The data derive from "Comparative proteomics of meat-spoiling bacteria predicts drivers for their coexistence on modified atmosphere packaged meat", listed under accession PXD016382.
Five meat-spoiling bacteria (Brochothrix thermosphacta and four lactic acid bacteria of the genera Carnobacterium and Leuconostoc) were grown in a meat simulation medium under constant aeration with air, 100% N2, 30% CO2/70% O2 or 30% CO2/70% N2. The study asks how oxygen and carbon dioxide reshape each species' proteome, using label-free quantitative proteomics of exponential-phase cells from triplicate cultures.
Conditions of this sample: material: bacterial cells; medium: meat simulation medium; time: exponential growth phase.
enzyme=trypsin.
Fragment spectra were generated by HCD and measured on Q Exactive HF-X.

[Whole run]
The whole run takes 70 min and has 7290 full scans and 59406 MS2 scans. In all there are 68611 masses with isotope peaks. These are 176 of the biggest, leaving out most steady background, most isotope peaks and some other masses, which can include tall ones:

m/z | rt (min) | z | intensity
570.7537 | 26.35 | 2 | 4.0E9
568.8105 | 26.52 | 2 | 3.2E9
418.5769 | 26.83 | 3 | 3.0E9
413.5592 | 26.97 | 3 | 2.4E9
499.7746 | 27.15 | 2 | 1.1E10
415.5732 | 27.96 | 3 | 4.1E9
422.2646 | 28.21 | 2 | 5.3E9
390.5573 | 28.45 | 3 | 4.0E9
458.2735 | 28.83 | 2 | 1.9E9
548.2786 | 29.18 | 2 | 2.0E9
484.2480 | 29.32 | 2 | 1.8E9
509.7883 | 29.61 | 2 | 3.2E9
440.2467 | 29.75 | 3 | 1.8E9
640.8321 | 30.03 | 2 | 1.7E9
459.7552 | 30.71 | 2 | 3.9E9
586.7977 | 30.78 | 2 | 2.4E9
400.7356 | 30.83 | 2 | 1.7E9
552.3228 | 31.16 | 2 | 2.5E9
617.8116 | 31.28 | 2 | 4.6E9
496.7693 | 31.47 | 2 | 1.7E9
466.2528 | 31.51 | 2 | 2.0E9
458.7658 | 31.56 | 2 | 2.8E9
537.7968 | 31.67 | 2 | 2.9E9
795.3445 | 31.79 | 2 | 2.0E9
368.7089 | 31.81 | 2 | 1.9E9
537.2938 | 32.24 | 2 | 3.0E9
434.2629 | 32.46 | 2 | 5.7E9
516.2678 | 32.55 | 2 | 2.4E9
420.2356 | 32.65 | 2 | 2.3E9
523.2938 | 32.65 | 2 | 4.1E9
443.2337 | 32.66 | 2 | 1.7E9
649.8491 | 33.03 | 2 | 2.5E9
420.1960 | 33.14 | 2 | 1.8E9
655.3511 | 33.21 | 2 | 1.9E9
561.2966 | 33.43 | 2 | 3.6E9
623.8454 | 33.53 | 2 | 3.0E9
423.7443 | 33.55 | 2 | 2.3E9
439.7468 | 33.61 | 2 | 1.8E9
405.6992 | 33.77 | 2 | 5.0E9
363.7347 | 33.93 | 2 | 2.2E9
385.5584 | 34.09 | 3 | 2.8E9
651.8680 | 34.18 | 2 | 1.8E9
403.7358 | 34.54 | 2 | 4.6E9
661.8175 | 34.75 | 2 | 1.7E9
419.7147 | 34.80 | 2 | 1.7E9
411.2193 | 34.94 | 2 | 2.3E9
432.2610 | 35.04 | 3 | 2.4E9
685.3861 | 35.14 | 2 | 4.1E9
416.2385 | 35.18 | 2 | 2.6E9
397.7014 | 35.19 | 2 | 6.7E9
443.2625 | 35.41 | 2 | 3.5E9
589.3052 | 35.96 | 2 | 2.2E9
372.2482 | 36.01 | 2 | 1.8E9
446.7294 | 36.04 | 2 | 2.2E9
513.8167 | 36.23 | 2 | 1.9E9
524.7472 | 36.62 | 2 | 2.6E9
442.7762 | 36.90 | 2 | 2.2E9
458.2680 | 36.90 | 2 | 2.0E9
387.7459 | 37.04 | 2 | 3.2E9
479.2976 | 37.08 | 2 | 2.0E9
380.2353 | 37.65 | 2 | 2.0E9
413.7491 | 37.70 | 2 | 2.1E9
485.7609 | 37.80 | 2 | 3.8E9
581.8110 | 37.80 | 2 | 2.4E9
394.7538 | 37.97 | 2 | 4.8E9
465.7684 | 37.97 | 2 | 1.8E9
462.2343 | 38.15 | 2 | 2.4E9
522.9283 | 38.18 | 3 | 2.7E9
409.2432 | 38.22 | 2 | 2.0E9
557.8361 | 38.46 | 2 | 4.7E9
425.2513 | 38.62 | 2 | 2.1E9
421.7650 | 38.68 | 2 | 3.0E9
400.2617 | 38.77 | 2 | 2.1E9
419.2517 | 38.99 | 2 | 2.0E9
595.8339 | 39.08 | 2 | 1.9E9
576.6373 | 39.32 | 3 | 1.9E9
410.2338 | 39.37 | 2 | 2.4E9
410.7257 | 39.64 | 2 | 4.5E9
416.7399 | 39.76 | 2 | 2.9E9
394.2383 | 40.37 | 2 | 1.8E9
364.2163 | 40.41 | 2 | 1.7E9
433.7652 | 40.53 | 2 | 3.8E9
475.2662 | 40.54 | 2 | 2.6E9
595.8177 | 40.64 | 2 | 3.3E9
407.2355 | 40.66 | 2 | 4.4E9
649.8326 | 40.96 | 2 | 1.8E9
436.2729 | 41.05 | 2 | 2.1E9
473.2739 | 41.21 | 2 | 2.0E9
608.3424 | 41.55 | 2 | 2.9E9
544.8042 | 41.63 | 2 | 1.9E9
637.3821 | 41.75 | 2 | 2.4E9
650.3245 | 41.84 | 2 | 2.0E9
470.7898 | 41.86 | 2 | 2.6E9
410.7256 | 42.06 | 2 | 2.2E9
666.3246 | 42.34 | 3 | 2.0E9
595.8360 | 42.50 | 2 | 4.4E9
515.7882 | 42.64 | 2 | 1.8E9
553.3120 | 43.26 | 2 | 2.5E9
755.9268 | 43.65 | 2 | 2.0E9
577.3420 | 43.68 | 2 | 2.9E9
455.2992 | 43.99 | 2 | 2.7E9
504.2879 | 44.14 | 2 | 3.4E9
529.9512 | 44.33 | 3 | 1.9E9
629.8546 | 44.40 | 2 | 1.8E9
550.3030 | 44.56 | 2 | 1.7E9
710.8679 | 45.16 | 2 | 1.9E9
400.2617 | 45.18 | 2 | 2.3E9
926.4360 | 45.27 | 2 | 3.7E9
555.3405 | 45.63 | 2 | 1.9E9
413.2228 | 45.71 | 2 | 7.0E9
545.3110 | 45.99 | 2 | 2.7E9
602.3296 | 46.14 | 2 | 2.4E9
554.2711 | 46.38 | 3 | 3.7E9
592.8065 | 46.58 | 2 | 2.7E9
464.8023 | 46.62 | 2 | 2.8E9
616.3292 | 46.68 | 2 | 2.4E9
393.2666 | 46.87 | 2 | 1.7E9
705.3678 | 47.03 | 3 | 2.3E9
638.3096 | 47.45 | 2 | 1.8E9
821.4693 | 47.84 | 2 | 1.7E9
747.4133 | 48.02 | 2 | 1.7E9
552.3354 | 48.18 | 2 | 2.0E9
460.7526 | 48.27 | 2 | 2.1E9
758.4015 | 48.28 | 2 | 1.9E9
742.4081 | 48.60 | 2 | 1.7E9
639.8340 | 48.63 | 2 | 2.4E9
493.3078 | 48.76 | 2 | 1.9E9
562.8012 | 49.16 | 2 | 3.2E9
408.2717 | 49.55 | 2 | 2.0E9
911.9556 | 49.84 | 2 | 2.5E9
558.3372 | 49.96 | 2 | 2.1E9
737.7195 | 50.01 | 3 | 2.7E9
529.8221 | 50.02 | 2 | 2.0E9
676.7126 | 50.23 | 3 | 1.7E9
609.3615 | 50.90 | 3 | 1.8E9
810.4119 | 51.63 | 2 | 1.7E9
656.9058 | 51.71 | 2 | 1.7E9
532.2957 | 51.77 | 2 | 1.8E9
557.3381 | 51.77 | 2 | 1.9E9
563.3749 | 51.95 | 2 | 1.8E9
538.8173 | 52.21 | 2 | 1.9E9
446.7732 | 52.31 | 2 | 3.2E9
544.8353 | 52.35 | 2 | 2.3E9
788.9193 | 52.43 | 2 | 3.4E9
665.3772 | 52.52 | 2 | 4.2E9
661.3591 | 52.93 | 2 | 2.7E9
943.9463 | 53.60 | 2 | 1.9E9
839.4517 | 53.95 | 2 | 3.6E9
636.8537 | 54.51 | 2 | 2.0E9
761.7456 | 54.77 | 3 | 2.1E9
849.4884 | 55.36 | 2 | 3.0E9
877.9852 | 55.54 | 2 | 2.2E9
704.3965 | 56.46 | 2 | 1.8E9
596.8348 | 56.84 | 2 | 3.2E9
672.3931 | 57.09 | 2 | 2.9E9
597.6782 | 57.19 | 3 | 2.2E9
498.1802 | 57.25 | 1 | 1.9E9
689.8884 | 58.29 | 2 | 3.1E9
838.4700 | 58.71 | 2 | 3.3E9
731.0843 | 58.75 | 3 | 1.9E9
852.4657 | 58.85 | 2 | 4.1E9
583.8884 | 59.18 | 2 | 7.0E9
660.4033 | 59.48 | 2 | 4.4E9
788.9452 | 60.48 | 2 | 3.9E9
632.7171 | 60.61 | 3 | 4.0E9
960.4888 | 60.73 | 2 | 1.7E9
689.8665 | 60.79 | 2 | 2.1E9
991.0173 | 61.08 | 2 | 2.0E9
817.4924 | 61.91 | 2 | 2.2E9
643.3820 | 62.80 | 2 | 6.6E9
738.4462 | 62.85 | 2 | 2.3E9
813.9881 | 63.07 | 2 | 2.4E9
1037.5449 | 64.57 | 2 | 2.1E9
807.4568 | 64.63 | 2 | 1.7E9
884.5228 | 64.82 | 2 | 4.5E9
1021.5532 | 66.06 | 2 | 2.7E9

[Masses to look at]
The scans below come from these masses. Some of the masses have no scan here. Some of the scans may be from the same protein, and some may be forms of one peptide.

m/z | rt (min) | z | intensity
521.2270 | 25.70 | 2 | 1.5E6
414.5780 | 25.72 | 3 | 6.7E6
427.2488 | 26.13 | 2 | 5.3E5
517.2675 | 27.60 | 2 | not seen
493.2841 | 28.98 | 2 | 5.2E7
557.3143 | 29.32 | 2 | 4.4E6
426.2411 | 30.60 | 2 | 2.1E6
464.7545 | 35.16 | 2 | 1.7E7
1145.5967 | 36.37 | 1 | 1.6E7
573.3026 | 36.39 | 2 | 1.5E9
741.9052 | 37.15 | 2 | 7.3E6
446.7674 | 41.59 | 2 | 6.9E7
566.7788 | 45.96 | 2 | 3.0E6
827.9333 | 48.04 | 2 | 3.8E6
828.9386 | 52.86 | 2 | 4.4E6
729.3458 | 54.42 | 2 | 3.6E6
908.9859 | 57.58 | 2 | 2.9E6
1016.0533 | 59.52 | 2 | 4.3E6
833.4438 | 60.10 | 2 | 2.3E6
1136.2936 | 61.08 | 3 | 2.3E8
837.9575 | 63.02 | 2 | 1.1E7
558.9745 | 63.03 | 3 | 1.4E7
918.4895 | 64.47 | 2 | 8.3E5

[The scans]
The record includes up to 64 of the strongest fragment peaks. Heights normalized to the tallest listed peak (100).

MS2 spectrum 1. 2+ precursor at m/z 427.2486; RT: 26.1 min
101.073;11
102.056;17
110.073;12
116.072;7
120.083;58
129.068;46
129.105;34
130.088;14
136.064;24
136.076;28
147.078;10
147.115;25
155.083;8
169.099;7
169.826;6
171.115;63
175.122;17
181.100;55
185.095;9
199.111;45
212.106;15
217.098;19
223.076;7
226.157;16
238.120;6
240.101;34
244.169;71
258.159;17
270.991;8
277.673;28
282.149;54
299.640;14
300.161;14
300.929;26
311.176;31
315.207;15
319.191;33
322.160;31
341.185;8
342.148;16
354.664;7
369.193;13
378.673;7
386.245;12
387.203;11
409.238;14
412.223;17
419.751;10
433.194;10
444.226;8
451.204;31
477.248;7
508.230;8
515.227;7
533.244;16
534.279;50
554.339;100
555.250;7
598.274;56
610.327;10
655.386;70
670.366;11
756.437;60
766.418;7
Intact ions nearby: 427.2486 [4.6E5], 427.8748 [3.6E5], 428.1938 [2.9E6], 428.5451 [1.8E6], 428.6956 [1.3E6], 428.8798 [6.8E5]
Candidate sequences: {"PTTPAAAPK": "99%"}
Explained peaks: 129.105 y1-H2O, 130.088 y1-NH3, 147.115 y1, 169.099 int. PA, 171.115 a2, 181.100 b2-H2O, 199.111 b2, 226.157 y2-H2O, 244.169 y2, 277.673 y6++, 282.149 b3-H2O, 300.161 b3, 311.176 int. PAAA, 315.207 y3, 319.191 y7-H2O++, 341.185 int. TPAA, 386.245 y4, 554.339 y6, 610.327 b7, 655.386 y7, 756.437 y8

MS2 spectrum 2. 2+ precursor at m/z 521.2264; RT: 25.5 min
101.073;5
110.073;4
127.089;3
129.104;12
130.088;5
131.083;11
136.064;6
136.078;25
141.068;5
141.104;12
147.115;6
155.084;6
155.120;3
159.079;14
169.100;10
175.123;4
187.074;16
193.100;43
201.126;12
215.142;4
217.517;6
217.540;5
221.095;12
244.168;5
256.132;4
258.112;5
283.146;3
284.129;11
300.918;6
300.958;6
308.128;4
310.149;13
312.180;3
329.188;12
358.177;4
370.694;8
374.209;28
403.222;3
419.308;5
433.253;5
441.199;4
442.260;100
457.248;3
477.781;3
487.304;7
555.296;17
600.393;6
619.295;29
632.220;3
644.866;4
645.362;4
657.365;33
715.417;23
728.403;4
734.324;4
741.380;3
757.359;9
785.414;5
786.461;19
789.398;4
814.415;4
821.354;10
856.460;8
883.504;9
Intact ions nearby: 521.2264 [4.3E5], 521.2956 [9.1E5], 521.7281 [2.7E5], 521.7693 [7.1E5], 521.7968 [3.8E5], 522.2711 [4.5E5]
Candidate sequences: {"GYSDPEM(+15.99)AR": "90%"}
Explained peaks: 136.078 imm. Y, 175.123 y1, 193.100 a2, 221.095 b2, 308.128 b3, 310.149 y5++, 555.296 y5-CH4SO, 619.295 y5, 734.324 y6, 757.359 y7-CH4SO, 821.354 y7

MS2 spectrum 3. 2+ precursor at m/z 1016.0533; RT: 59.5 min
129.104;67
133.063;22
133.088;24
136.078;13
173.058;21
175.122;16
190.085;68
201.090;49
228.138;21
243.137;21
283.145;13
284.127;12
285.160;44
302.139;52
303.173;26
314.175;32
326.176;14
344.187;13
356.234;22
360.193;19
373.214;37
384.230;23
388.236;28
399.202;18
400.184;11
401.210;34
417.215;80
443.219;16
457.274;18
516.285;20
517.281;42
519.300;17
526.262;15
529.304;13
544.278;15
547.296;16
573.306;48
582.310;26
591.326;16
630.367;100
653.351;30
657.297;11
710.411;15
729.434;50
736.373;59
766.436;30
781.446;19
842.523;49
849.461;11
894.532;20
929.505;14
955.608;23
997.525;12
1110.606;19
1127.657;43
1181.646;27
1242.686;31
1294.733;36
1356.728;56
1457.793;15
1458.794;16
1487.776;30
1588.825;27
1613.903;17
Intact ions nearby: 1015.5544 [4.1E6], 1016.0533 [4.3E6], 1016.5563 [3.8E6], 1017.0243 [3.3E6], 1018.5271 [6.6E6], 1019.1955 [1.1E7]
Candidate sequences: no reliable match

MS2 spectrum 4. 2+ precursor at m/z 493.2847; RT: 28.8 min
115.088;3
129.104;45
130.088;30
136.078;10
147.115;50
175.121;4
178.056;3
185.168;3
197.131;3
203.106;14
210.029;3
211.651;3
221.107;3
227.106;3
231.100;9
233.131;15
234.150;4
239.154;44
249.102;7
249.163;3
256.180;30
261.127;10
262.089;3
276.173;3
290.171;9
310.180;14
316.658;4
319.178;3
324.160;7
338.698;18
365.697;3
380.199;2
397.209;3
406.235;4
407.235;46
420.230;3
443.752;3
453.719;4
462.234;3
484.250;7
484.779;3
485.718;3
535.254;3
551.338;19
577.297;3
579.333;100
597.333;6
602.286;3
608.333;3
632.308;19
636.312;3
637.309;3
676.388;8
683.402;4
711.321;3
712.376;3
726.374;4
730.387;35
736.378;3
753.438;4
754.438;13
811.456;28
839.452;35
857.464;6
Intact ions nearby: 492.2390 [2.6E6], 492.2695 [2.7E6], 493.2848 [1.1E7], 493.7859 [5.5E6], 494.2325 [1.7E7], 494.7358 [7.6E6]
Candidate sequences: {"VRPPEPYK": "90%"}
Explained peaks: 129.104 y1-H2O, 130.088 y1-NH3, 136.078 imm. Y, 147.115 y1, 227.106 int. PE, 233.131 int. PY-CO, 239.154 b2-NH3, 256.180 b2, 261.127 int. PY, 290.171 b5++, 310.180 y2, 324.160 int. PPE, 338.698 b6++, 365.697 y6++, 407.235 y3, 420.230 b7++, 443.752 y7++, 551.338 a5, 579.333 b5, 676.388 b6, 712.376 y6-H2O, 730.387 y6, 811.456 a7, 839.452 b7

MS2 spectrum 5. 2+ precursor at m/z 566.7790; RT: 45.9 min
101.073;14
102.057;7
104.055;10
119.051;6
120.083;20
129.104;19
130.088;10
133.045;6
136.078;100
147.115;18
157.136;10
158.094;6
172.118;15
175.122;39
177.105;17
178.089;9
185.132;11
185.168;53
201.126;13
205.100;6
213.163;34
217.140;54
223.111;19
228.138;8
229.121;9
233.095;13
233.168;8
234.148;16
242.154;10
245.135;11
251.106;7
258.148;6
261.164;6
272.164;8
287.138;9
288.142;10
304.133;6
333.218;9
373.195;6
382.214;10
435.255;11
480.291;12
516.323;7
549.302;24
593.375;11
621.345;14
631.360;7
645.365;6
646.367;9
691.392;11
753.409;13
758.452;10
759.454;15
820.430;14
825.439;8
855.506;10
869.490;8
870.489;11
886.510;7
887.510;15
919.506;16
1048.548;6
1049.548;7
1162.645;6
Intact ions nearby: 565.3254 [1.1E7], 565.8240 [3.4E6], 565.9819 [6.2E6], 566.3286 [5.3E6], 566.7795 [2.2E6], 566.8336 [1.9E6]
Candidate sequences: {"ESYC(+57.02)LFVSK": "99%"}
Explained peaks: 102.057 a1, 120.083 imm. F, 129.104 y1-H2O, 130.088 y1-NH3, 133.045 imm. C(cam), 136.078 imm. Y, 147.115 y1, 234.148 y2, 333.218 y3, 480.291 y4, 593.375 y5, 753.409 y6
Likely co-fragmented peptide: MIQLELQQK/2 at m/z 565.82, with 245.135 b2, 373.195 b3, 516.323 y4, 645.365 y5, 758.452 y6, 886.510 y7

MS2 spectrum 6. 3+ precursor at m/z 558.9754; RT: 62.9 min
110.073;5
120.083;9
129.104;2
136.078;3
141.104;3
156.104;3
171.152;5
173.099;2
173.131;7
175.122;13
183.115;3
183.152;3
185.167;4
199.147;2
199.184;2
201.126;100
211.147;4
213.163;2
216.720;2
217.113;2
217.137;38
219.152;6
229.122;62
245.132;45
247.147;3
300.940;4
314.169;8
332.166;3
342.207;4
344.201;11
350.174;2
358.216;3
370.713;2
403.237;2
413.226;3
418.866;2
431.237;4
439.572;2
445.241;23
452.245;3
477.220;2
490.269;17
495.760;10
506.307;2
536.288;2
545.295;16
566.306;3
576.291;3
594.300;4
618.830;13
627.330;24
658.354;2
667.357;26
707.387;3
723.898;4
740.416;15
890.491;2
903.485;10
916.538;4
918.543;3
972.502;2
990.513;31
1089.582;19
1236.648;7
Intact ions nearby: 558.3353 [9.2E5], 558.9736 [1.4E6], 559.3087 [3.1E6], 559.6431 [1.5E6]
Candidate sequences: {"DILPFVSYIHSLDR": "99%"}
Explained peaks: 110.073 imm. H, 120.083 imm. F, 136.078 imm. Y, 175.122 y1, 183.152 int. LP-CO, 201.126 a2, 211.147 int. LP, 217.137 int. PF-CO, 219.152 int. FV-CO, 229.122 b2, 245.132 int. PF, 247.147 int. FV, 314.169 y5++, 332.166 int. VSY-H2O, 342.207 b3, 344.201 int. PFV, 350.174 int. VSY, 358.216 int. LPF, 370.713 y6++, 403.237 y3, 431.237 int. PFVS, 445.241 y11+++, 452.245 y7++, 490.269 y4, 495.760 y8++, 536.288 y9-H2O++, 545.295 y9++, 594.300 int. PFVSY, 618.830 y10++, 627.330 y5, 658.354 y11-H2O++, 667.357 y11++, 707.387 int. PFVSYI, 723.898 y12++, 740.416 y6, 903.485 y7, 972.502 y8-H2O, 990.513 y8, 1089.582 y9, 1236.648 y10

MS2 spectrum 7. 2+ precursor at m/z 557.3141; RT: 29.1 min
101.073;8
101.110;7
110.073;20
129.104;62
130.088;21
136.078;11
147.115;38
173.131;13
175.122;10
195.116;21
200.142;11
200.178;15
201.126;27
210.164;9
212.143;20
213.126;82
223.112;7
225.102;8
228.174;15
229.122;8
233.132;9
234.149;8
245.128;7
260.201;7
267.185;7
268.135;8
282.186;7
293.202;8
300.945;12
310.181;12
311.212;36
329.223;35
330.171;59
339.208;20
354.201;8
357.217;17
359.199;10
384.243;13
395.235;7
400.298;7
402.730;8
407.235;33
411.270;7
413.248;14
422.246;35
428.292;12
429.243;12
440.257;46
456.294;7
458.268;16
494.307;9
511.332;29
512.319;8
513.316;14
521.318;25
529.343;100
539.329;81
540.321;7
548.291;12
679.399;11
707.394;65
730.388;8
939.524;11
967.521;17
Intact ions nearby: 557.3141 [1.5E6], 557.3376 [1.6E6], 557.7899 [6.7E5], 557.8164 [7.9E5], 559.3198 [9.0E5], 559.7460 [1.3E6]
Candidate sequences: {"(+57.02)-AVRPPEPYK": "40%"}
Explained peaks: 101.073 a1, 101.110 imm. K, 129.104 y1-H2O, 130.088 y1-NH3, 136.078 imm. Y, 147.115 y1, 200.142 a2, 310.181 y2, 354.201 b6++, 384.243 b3, 402.730 b7++, 407.235 y3, 679.399 a6, 707.394 b6, 730.388 y6, 939.524 a8, 967.521 b8

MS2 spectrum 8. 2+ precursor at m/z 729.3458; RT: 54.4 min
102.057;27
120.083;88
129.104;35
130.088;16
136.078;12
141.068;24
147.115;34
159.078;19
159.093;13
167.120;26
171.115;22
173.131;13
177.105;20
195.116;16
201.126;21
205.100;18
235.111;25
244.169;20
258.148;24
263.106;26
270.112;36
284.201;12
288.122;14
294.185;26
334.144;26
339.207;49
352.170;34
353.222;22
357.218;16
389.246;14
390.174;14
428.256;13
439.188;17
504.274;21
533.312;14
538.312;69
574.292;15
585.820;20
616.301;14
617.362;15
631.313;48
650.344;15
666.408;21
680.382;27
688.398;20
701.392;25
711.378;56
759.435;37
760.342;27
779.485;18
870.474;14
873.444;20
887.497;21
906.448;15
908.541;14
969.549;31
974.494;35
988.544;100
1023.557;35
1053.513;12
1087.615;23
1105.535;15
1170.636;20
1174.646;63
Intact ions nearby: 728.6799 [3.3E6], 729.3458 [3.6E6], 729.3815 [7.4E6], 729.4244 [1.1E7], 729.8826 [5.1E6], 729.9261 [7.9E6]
Candidate sequences: unknown

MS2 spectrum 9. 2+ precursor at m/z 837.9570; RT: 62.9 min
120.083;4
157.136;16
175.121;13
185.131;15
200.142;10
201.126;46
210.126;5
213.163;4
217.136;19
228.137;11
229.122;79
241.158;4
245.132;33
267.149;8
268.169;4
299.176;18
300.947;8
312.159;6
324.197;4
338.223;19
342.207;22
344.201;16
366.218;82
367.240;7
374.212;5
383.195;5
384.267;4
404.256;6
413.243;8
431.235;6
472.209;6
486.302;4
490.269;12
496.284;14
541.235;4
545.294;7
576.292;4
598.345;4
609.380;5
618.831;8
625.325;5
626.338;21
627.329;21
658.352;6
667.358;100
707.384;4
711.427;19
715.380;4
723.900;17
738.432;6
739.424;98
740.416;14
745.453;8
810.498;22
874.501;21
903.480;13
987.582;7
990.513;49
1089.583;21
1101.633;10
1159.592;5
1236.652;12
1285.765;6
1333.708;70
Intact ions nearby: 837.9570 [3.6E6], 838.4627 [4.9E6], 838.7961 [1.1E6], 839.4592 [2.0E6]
The same neutral mass as scan 6, in a different charge state and at about the same time. The peaks in common include that scan's y7, y8, y9, y9++, y10, y10++, y11++ and y12++.
Candidate sequences: {"DILPFVSYIHSLDR": "99%"}
Explained peaks: 120.083 imm. F, 175.121 y1, 201.126 a2, 217.136 int. PF-CO, 229.122 b2, 245.132 int. PF, 324.197 b3-H2O, 342.207 b3, 344.201 int. PFV, 431.235 int. PFVS, 490.269 y4, 545.294 y9++, 618.831 y10++, 627.329 y5, 658.352 y11-H2O++, 667.358 y11++, 707.384 int. PFVSYI, 715.380 y12-NH3++, 723.900 y12++, 740.416 y6, 903.480 y7, 990.513 y8, 1089.583 y9, 1236.652 y10, 1333.708 y11

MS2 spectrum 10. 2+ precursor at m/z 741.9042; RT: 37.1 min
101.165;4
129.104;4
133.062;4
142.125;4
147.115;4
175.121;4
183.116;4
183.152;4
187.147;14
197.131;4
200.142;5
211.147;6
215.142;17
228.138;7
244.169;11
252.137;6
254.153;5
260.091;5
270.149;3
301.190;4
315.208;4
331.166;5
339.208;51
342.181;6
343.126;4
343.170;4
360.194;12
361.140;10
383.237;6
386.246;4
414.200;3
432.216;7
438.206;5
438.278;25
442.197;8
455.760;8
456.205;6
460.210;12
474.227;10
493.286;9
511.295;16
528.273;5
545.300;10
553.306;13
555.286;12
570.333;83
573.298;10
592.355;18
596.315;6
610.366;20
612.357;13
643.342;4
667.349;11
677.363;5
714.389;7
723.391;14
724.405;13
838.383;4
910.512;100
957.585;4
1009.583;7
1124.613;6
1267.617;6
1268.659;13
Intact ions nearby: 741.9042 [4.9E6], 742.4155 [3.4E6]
Candidate sequences: {"LTGSDVPVAQEAAPK": "99%"}
Explained peaks: 129.104 y1-H2O, 147.115 y1, 187.147 a2, 197.131 b2-H2O, 215.142 b2, 244.169 y2, 254.153 b3-H2O, 260.091 int. GSD, 315.208 y3, 361.140 int. TGSD, 386.246 y4, 455.760 y9++, 474.227 b5, 545.300 a6, 555.286 b6-H2O, 573.298 b6, 596.315 int. PVAQEA, 714.389 y7, 910.512 y9, 1009.583 y10, 1124.613 y11, 1268.659 y13

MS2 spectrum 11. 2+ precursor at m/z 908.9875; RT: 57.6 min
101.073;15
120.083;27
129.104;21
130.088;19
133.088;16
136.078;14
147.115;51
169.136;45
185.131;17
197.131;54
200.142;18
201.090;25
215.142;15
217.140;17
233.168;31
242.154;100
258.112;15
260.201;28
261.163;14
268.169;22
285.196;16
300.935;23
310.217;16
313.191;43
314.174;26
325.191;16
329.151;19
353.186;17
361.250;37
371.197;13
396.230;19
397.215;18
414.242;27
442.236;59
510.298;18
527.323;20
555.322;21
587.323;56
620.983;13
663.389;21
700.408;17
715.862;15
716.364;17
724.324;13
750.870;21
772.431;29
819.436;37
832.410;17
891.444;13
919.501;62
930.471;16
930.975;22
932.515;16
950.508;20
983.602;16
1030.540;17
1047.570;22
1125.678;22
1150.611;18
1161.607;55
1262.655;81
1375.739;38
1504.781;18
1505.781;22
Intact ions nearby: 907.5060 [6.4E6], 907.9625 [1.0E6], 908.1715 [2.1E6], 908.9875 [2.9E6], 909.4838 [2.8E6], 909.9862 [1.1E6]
Candidate sequences: {"GALAELTNQFD(-18.01)SNLTIK": "55%", "GALAELTNQFDS(-18.01)NLTIK": "30%"}
These differ only in where the modification sits.
Explained peaks (top candidate): 101.073 a2, 120.083 imm. F, 129.104 y1-H2O, 130.088 y1-NH3, 147.115 y1, 185.131 int. AL, 197.131 int. LT-H2O, 201.090 int. AE, 215.142 int. LT, 242.154 b3, 260.201 y2, 285.196 a4, 313.191 b4, 314.174 int. LAE, 361.250 y3, 414.242 a5, 442.236 b5, 527.323 a6, 555.322 b6, 772.431 y7, 919.501 y8, 1030.540 y9-NH3, 1047.570 y9, 1161.607 y10, 1262.655 y11, 1375.739 y12, 1504.781 y13, 1505.781 y13 isotope

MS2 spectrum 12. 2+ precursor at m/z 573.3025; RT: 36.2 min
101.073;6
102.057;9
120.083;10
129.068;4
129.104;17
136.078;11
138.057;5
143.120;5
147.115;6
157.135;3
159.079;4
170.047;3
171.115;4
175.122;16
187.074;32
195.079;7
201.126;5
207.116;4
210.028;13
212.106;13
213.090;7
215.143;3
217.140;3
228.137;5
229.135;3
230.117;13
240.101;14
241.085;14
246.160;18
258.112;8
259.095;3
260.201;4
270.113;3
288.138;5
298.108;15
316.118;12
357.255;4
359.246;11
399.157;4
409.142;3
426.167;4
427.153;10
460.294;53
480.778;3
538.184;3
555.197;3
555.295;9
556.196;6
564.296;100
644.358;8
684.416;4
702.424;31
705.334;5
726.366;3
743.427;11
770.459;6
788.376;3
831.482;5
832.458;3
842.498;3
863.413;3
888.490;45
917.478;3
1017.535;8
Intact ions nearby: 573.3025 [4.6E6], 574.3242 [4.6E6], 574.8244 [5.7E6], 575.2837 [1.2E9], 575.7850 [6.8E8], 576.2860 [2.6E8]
Candidate sequences: {"QEGEEITIAR": "99%"}
Explained peaks: 101.073 a1, 102.057 imm. E, 159.079 int. EG-CO, 175.122 y1, 187.074 int. EG, 215.143 int. IT, 229.135 y2-NH3, 230.117 a2, 240.101 b2-H2O, 241.085 b2-NH3, 246.160 y2, 258.112 b2, 259.095 int. EE, 298.108 b3-NH3, 316.118 int. EGE, 359.246 y3, 426.167 b4-H2O, 427.153 b4-NH3, 460.294 y4, 556.196 b5-NH3, 564.296 precursor-H2O++, 684.416 y6-H2O, 702.424 y6, 888.490 y8, 1017.535 y9

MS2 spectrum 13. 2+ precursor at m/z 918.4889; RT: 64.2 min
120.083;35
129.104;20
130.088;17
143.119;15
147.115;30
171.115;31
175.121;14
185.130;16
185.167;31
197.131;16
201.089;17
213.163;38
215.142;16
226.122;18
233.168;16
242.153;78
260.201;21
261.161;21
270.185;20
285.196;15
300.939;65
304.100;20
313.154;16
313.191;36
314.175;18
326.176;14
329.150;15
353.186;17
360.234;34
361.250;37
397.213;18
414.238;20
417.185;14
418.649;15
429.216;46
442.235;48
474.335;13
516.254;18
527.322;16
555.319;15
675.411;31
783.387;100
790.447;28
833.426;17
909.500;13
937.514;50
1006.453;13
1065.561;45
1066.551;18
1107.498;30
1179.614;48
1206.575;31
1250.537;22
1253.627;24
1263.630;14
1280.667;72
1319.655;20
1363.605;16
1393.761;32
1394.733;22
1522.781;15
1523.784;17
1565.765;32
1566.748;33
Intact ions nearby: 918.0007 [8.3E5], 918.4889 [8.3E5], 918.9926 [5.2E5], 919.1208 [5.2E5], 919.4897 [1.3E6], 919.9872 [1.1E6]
Candidate sequences: {"GALAELTNQFDSNLTIK picked at isotope +1": "90%"}
Explained peaks: 120.083 imm. F, 129.104 y1-H2O, 130.088 y1-NH3, 147.115 y1, 242.153 b3, 260.201 y2, 285.196 a4, 313.191 b4, 314.175 int. LAE, 361.250 y3, 414.238 a5, 442.235 b5, 474.335 y4, 527.322 a6, 555.319 b6, 675.411 y6, 790.447 y7, 937.514 y8, 1179.614 y10, 1263.630 y11-NH3, 1280.667 y11, 1393.761 y12, 1522.781 y13, 1523.784 y13 isotope

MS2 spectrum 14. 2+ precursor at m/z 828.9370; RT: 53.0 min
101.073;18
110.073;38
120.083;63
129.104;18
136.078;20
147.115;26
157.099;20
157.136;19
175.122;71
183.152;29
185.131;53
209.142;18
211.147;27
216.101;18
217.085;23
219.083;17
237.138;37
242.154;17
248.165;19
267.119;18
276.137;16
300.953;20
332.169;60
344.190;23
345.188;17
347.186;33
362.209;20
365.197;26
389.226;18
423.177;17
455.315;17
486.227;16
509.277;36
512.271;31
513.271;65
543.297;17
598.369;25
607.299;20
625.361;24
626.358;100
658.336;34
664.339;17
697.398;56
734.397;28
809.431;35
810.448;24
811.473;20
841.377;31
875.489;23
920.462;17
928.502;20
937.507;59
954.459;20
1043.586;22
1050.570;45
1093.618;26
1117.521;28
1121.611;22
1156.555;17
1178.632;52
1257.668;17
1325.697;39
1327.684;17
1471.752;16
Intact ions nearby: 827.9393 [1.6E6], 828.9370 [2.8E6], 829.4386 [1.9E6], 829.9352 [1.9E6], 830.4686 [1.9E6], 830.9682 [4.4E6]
Candidate sequences: {"IAM(+15.99)FGALQSNVFNTK": "99%"}
Explained peaks: 101.073 imm. Q, 120.083 imm. F, 129.104 y1-H2O, 147.115 y1, 157.136 a2, 185.131 b2, 242.154 int. GAL, 248.165 y2, 276.137 int. FGA, 332.169 b3, 362.209 y3, 389.226 int. FGAL, 423.177 int. AM(+15.99)FG, 509.277 y4, 543.297 b6-CH4SO, 607.299 b6, 809.431 y7, 920.462 y8-NH3, 1050.570 y9, 1121.611 y10, 1178.632 y11, 1325.697 y12

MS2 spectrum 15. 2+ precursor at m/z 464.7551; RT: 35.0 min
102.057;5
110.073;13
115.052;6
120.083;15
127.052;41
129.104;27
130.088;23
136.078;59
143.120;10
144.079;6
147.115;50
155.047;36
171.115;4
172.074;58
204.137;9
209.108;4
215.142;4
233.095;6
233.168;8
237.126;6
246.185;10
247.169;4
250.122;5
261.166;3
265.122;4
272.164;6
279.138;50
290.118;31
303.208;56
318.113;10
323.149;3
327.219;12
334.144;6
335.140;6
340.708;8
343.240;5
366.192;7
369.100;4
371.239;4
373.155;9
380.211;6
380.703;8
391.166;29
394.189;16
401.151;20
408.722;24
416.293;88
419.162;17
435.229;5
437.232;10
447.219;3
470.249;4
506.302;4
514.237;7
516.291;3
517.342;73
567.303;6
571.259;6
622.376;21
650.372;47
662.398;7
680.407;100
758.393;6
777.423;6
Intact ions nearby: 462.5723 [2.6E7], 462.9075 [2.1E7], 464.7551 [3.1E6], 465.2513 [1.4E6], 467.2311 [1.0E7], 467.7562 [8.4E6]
Candidate sequences: unidentified

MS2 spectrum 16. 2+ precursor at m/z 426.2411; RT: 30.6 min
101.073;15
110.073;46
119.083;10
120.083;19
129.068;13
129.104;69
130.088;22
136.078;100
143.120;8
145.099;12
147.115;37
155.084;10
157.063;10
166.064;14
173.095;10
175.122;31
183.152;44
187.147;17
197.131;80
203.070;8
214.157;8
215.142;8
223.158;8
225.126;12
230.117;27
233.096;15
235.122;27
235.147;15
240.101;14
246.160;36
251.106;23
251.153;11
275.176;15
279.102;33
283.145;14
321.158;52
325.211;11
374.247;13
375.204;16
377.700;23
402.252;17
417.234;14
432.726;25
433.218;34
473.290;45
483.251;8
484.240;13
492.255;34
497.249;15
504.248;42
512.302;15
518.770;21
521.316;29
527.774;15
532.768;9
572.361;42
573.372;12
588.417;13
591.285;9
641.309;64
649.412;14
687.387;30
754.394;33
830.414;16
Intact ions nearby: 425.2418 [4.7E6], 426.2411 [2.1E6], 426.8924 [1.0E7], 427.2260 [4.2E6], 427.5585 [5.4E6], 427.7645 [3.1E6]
Candidate sequences: {"SDKFVGAK": "80%"}
Explained peaks: 120.083 imm. F, 129.104 y1-H2O, 130.088 y1-NH3, 147.115 y1, 203.070 b2, 275.176 y3, 325.211 y6++, 374.247 y4, 417.234 precursor-H2O++, 521.316 y5, 649.412 y6

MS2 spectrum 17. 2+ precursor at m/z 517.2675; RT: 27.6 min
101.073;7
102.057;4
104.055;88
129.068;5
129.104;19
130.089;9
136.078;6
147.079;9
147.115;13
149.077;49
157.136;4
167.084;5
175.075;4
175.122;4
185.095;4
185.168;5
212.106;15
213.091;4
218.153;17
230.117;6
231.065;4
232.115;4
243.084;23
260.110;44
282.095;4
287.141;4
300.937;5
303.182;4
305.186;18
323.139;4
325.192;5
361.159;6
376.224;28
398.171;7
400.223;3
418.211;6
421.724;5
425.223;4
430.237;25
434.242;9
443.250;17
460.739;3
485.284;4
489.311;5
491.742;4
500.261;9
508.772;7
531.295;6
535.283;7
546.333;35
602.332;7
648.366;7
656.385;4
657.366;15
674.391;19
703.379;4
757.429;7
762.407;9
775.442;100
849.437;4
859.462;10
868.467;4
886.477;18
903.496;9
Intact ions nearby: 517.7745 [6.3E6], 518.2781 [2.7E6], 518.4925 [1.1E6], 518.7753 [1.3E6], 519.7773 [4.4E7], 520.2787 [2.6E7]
Candidate sequences: no confident match

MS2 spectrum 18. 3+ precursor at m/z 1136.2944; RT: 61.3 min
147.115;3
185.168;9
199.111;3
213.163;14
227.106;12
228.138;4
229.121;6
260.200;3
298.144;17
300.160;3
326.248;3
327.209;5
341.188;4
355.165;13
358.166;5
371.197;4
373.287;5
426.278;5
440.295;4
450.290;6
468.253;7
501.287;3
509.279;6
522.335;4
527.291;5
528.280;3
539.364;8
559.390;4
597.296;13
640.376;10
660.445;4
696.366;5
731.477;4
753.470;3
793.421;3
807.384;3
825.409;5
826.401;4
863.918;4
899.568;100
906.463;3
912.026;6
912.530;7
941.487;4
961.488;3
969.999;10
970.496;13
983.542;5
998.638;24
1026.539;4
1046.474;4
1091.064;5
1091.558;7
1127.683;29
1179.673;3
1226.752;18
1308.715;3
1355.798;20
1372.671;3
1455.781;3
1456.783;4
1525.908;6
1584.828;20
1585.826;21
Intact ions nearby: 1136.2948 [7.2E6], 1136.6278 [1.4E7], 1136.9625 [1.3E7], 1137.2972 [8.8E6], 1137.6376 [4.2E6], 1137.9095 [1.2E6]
Candidate sequences: {"LVLNVGYSHPVEFEPEAGIEVEVPAATSVIIK": "99%"}
Explained peaks: 147.115 y1, 185.168 a2, 199.111 int. EP-CO, 213.163 b2, 227.106 int. EP, 228.138 int. LN, 229.121 int. VE, 260.200 y2, 298.144 int. PEA, 300.160 int. GIE, 326.248 b3, 327.209 int. VLN, 341.188 int. PAAT, 355.165 int. PEAG, 358.166 int. EVE, 371.197 int. EAGI, 373.287 y3, 426.278 int. VLNV, 440.295 b4, 450.290 y9++, 468.253 int. PEAGI, 522.335 b5-NH3, 527.291 int. PAATSV, 539.364 b5, 559.390 y5, 597.296 int. PEAGIE, 660.445 y6, 731.477 y7, 899.568 y9, 912.026 y18++, 912.530 y18++ isotope, 941.487 b17++, 961.488 b18-NH3++, 969.999 b18++, 970.496 b18++ isotope, 983.542 b9, 998.638 y10, 1026.539 b19++, 1091.064 b20++, 1091.558 b20++ isotope, 1127.683 y11, 1179.673 b11, 1226.752 y12, 1308.715 b12, 1355.798 y13, 1455.781 b13, 1456.783 b13 isotope, 1525.908 y15, 1584.828 b14, 1585.826 b14 isotope

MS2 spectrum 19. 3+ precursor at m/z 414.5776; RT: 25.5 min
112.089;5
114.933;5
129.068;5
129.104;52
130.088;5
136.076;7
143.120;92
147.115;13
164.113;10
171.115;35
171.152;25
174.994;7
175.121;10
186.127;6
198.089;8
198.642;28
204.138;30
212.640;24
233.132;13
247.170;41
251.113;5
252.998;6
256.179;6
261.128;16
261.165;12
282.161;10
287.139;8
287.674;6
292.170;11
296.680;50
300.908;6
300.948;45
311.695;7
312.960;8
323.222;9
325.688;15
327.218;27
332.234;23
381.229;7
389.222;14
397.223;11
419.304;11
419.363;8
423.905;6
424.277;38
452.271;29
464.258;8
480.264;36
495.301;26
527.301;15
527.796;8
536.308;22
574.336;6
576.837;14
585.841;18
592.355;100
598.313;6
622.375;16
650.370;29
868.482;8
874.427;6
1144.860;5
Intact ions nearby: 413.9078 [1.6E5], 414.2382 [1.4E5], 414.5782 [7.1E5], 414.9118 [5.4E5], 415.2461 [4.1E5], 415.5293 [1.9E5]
Candidate sequences: {"AVRPPEPYKGK": "99%"}
Explained peaks: 112.089 imm. R-NH3, 129.104 y1-H2O, 130.088 y1-NH3, 136.076 imm. Y, 143.120 a2, 147.115 y1, 164.113 b3++, 171.115 b2, 186.127 y2-H2O, 204.138 y2, 212.640 b4++, 233.132 int. PY-CO, 256.179 int. VR, 261.128 int. PY, 261.165 b5++, 292.170 int. YK, 296.680 y5++, 325.688 b6++, 327.218 b3, 332.234 y3, 389.222 int. PYK, 424.277 b4, 480.264 int. RPPE, 495.301 y4, 527.301 y9-H2O++, 527.796 y9-NH3++, 536.308 y9++, 576.837 y10-H2O++, 585.841 y10++, 592.355 y5, 622.375 a6, 650.370 b6

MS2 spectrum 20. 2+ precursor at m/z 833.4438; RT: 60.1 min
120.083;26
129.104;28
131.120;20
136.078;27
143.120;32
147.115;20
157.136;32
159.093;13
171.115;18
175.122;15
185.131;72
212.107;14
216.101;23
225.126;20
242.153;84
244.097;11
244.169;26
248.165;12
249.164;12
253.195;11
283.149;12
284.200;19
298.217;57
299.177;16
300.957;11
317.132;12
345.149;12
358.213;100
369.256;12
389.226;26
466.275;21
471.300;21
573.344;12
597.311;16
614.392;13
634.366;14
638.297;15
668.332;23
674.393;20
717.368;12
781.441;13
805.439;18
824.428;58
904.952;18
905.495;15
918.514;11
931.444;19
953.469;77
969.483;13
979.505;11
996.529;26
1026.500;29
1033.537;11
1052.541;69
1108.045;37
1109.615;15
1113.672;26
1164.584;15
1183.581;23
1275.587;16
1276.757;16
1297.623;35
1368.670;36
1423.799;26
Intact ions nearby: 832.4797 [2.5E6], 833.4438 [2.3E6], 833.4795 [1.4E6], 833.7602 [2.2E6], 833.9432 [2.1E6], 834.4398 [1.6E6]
Candidate sequences: {"ALIANMVEGVS(+27.99)TGFTK": "60%", "ALIANMVEGVST(+27.99)GFTK": "25%"}
These differ only in where the modification sits.
Explained peaks (top candidate): 120.083 imm. F, 129.104 y1-H2O, 147.115 y1, 157.136 a2, 185.131 b2, 248.165 y2, 298.217 b3, 299.177 int. IAN, 317.132 int. ANM, 369.256 b4, 466.275 b5-NH3, 597.311 b6-NH3, 668.332 y6, 824.428 y8, 953.469 y9, 1052.541 y10, 1183.581 y11, 1297.623 y12, 1368.670 y13

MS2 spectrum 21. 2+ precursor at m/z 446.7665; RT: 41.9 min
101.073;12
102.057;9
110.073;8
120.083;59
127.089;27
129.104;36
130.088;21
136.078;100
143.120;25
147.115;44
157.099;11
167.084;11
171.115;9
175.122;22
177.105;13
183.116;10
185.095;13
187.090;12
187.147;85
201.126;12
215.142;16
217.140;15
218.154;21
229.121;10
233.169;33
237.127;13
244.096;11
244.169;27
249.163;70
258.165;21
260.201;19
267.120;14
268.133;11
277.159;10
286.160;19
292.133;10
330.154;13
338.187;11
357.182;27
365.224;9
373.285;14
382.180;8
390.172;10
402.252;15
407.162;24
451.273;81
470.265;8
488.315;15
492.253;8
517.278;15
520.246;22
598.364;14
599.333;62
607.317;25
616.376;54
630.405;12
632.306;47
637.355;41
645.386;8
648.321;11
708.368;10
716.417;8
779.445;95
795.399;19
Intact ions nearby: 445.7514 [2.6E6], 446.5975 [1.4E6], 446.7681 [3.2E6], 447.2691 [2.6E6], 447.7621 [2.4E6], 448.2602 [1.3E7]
Candidate sequences: {"IYQDLIK": "99%"}
Explained peaks: 101.073 imm. Q, 129.104 y1-H2O, 130.088 y1-NH3, 136.078 imm. Y, 147.115 y1, 249.163 a2, 260.201 y2, 277.159 b2, 357.182 int. QDL, 373.285 y3, 407.162 int. YQD, 470.265 int. QDLI, 488.315 y4, 492.253 a4, 520.246 b4, 598.364 y5-H2O, 616.376 y5, 779.445 y6

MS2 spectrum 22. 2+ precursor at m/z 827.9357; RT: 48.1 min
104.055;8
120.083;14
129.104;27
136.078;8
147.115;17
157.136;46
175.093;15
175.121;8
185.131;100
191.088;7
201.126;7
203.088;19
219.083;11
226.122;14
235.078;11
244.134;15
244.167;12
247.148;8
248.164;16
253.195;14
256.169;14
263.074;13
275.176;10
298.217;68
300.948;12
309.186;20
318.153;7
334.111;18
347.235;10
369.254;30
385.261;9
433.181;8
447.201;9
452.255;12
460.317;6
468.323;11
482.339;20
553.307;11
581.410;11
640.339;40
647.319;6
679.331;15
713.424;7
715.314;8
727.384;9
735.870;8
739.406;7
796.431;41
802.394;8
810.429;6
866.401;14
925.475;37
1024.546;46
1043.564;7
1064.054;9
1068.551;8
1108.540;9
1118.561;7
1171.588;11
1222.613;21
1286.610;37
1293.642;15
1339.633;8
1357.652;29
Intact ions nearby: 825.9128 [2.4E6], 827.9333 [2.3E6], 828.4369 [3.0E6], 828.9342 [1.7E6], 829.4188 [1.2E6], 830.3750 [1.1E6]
Candidate sequences: {"ALIAN(+0.98)M(+15.99)VEGVSTGFTK": "99%"}
Explained peaks: 104.055 imm. M, 120.083 imm. F, 129.104 y1-H2O, 147.115 y1, 157.136 a2, 185.131 b2, 226.122 int. GVS-H2O, 235.078 int. N(+0.98)M(+15.99)-CO, 244.134 int. GVS, 248.164 y2, 263.074 int. N(+0.98)M(+15.99), 298.217 b3, 334.111 int. AN(+0.98)M(+15.99), 369.254 b4, 433.181 int. AN(+0.98)M(+15.99)V, 452.255 y4, 553.307 y5, 640.339 y6, 679.331 y13++, 735.870 y14++, 739.406 y7, 796.431 y8, 925.475 y9, 1024.546 y10, 1171.588 y11, 1222.613 y12-CH4SO, 1286.610 y12, 1293.642 y13-CH4SO, 1339.633 y13-H2O, 1357.652 y13

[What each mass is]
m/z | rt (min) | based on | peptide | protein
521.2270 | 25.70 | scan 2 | GYSDPEM(+15.99)AR | DNA polymerase III subunit delta (A0A1D2KIY1)
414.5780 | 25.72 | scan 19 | AVRPPEPYKGK | rplF
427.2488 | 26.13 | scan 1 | PTTPAAAPK | LysM domain-containing protein (A0A291BWQ8)
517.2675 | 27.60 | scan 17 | no label | -
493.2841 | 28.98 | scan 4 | VRPPEPYK | rplF
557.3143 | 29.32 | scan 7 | (+57.02)-AVRPPEPYK (only a guess) | rplF, if the peptide is right
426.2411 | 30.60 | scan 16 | SDKFVGAK (uncertain) | MFS transporter (A0A1D2LGI6), if the peptide is right
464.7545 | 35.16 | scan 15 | no label | -
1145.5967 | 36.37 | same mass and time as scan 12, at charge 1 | QEGEEITIAR | rplF
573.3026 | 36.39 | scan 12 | QEGEEITIAR | rplF
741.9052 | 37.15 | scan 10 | LTGSDVPVAQEAAPK | LysM domain-containing protein (A0A291BWQ8)
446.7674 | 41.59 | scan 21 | IYQDLIK | DNA polymerase III subunit delta (A0A1D2KIY1)
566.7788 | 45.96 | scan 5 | ESYC(+57.02)LFVSK | LysR family transcriptional regulator (A0A1D2LNS2)
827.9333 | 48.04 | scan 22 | ALIAN(+0.98)M(+15.99)VEGVSTGFTK | rplF
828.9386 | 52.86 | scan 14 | IAM(+15.99)FGALQSNVFNTK | MFS transporter (A0A1D2LGI6)
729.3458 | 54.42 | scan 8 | no label | -
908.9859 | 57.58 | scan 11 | GALAELTNQFD(-18.01)SNLTIK (site uncertain) | rplF
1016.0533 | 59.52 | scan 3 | no label | -
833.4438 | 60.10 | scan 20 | ALIANMVEGVS(+27.99)TGFTK (site uncertain) | rplF
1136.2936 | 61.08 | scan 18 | LVLNVGYSHPVEFEPEAGIEVEVPAATSVIIK | rplF
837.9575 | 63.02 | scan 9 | DILPFVSYIHSLDR | Pyridoxal phosphate homeostasis protein (A0A1D2LWJ8)
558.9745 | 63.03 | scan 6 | DILPFVSYIHSLDR | Pyridoxal phosphate homeostasis protein (A0A1D2LWJ8)
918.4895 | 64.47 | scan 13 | GALAELTNQFDSNLTIK picked at isotope +1 | rplF

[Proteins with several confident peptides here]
- Scans 1 and 10: 2 peptides of LysM domain-containing protein (CNY62_04205, A0A291BWQ8). These scans cover residues 120-134 and 159-167 of its 279 residues.
- Scans 2 and 21: 2 peptides of DNA polymerase III subunit delta (BTBSAS_110020, A0A1D2KIY1). These scans cover residues 233-239 and 268-276 of its 334 residues.
- Scans 4, 11, 12, 13, 18, 19, 20 and 22: 6 peptides of Large ribosomal subunit protein uL6 (rplF, A0A1D2LJB4). These scans cover residues 29-55, 71-86, 104-135 and 151-161 of its 179 residues. Scan 7 may belong here too.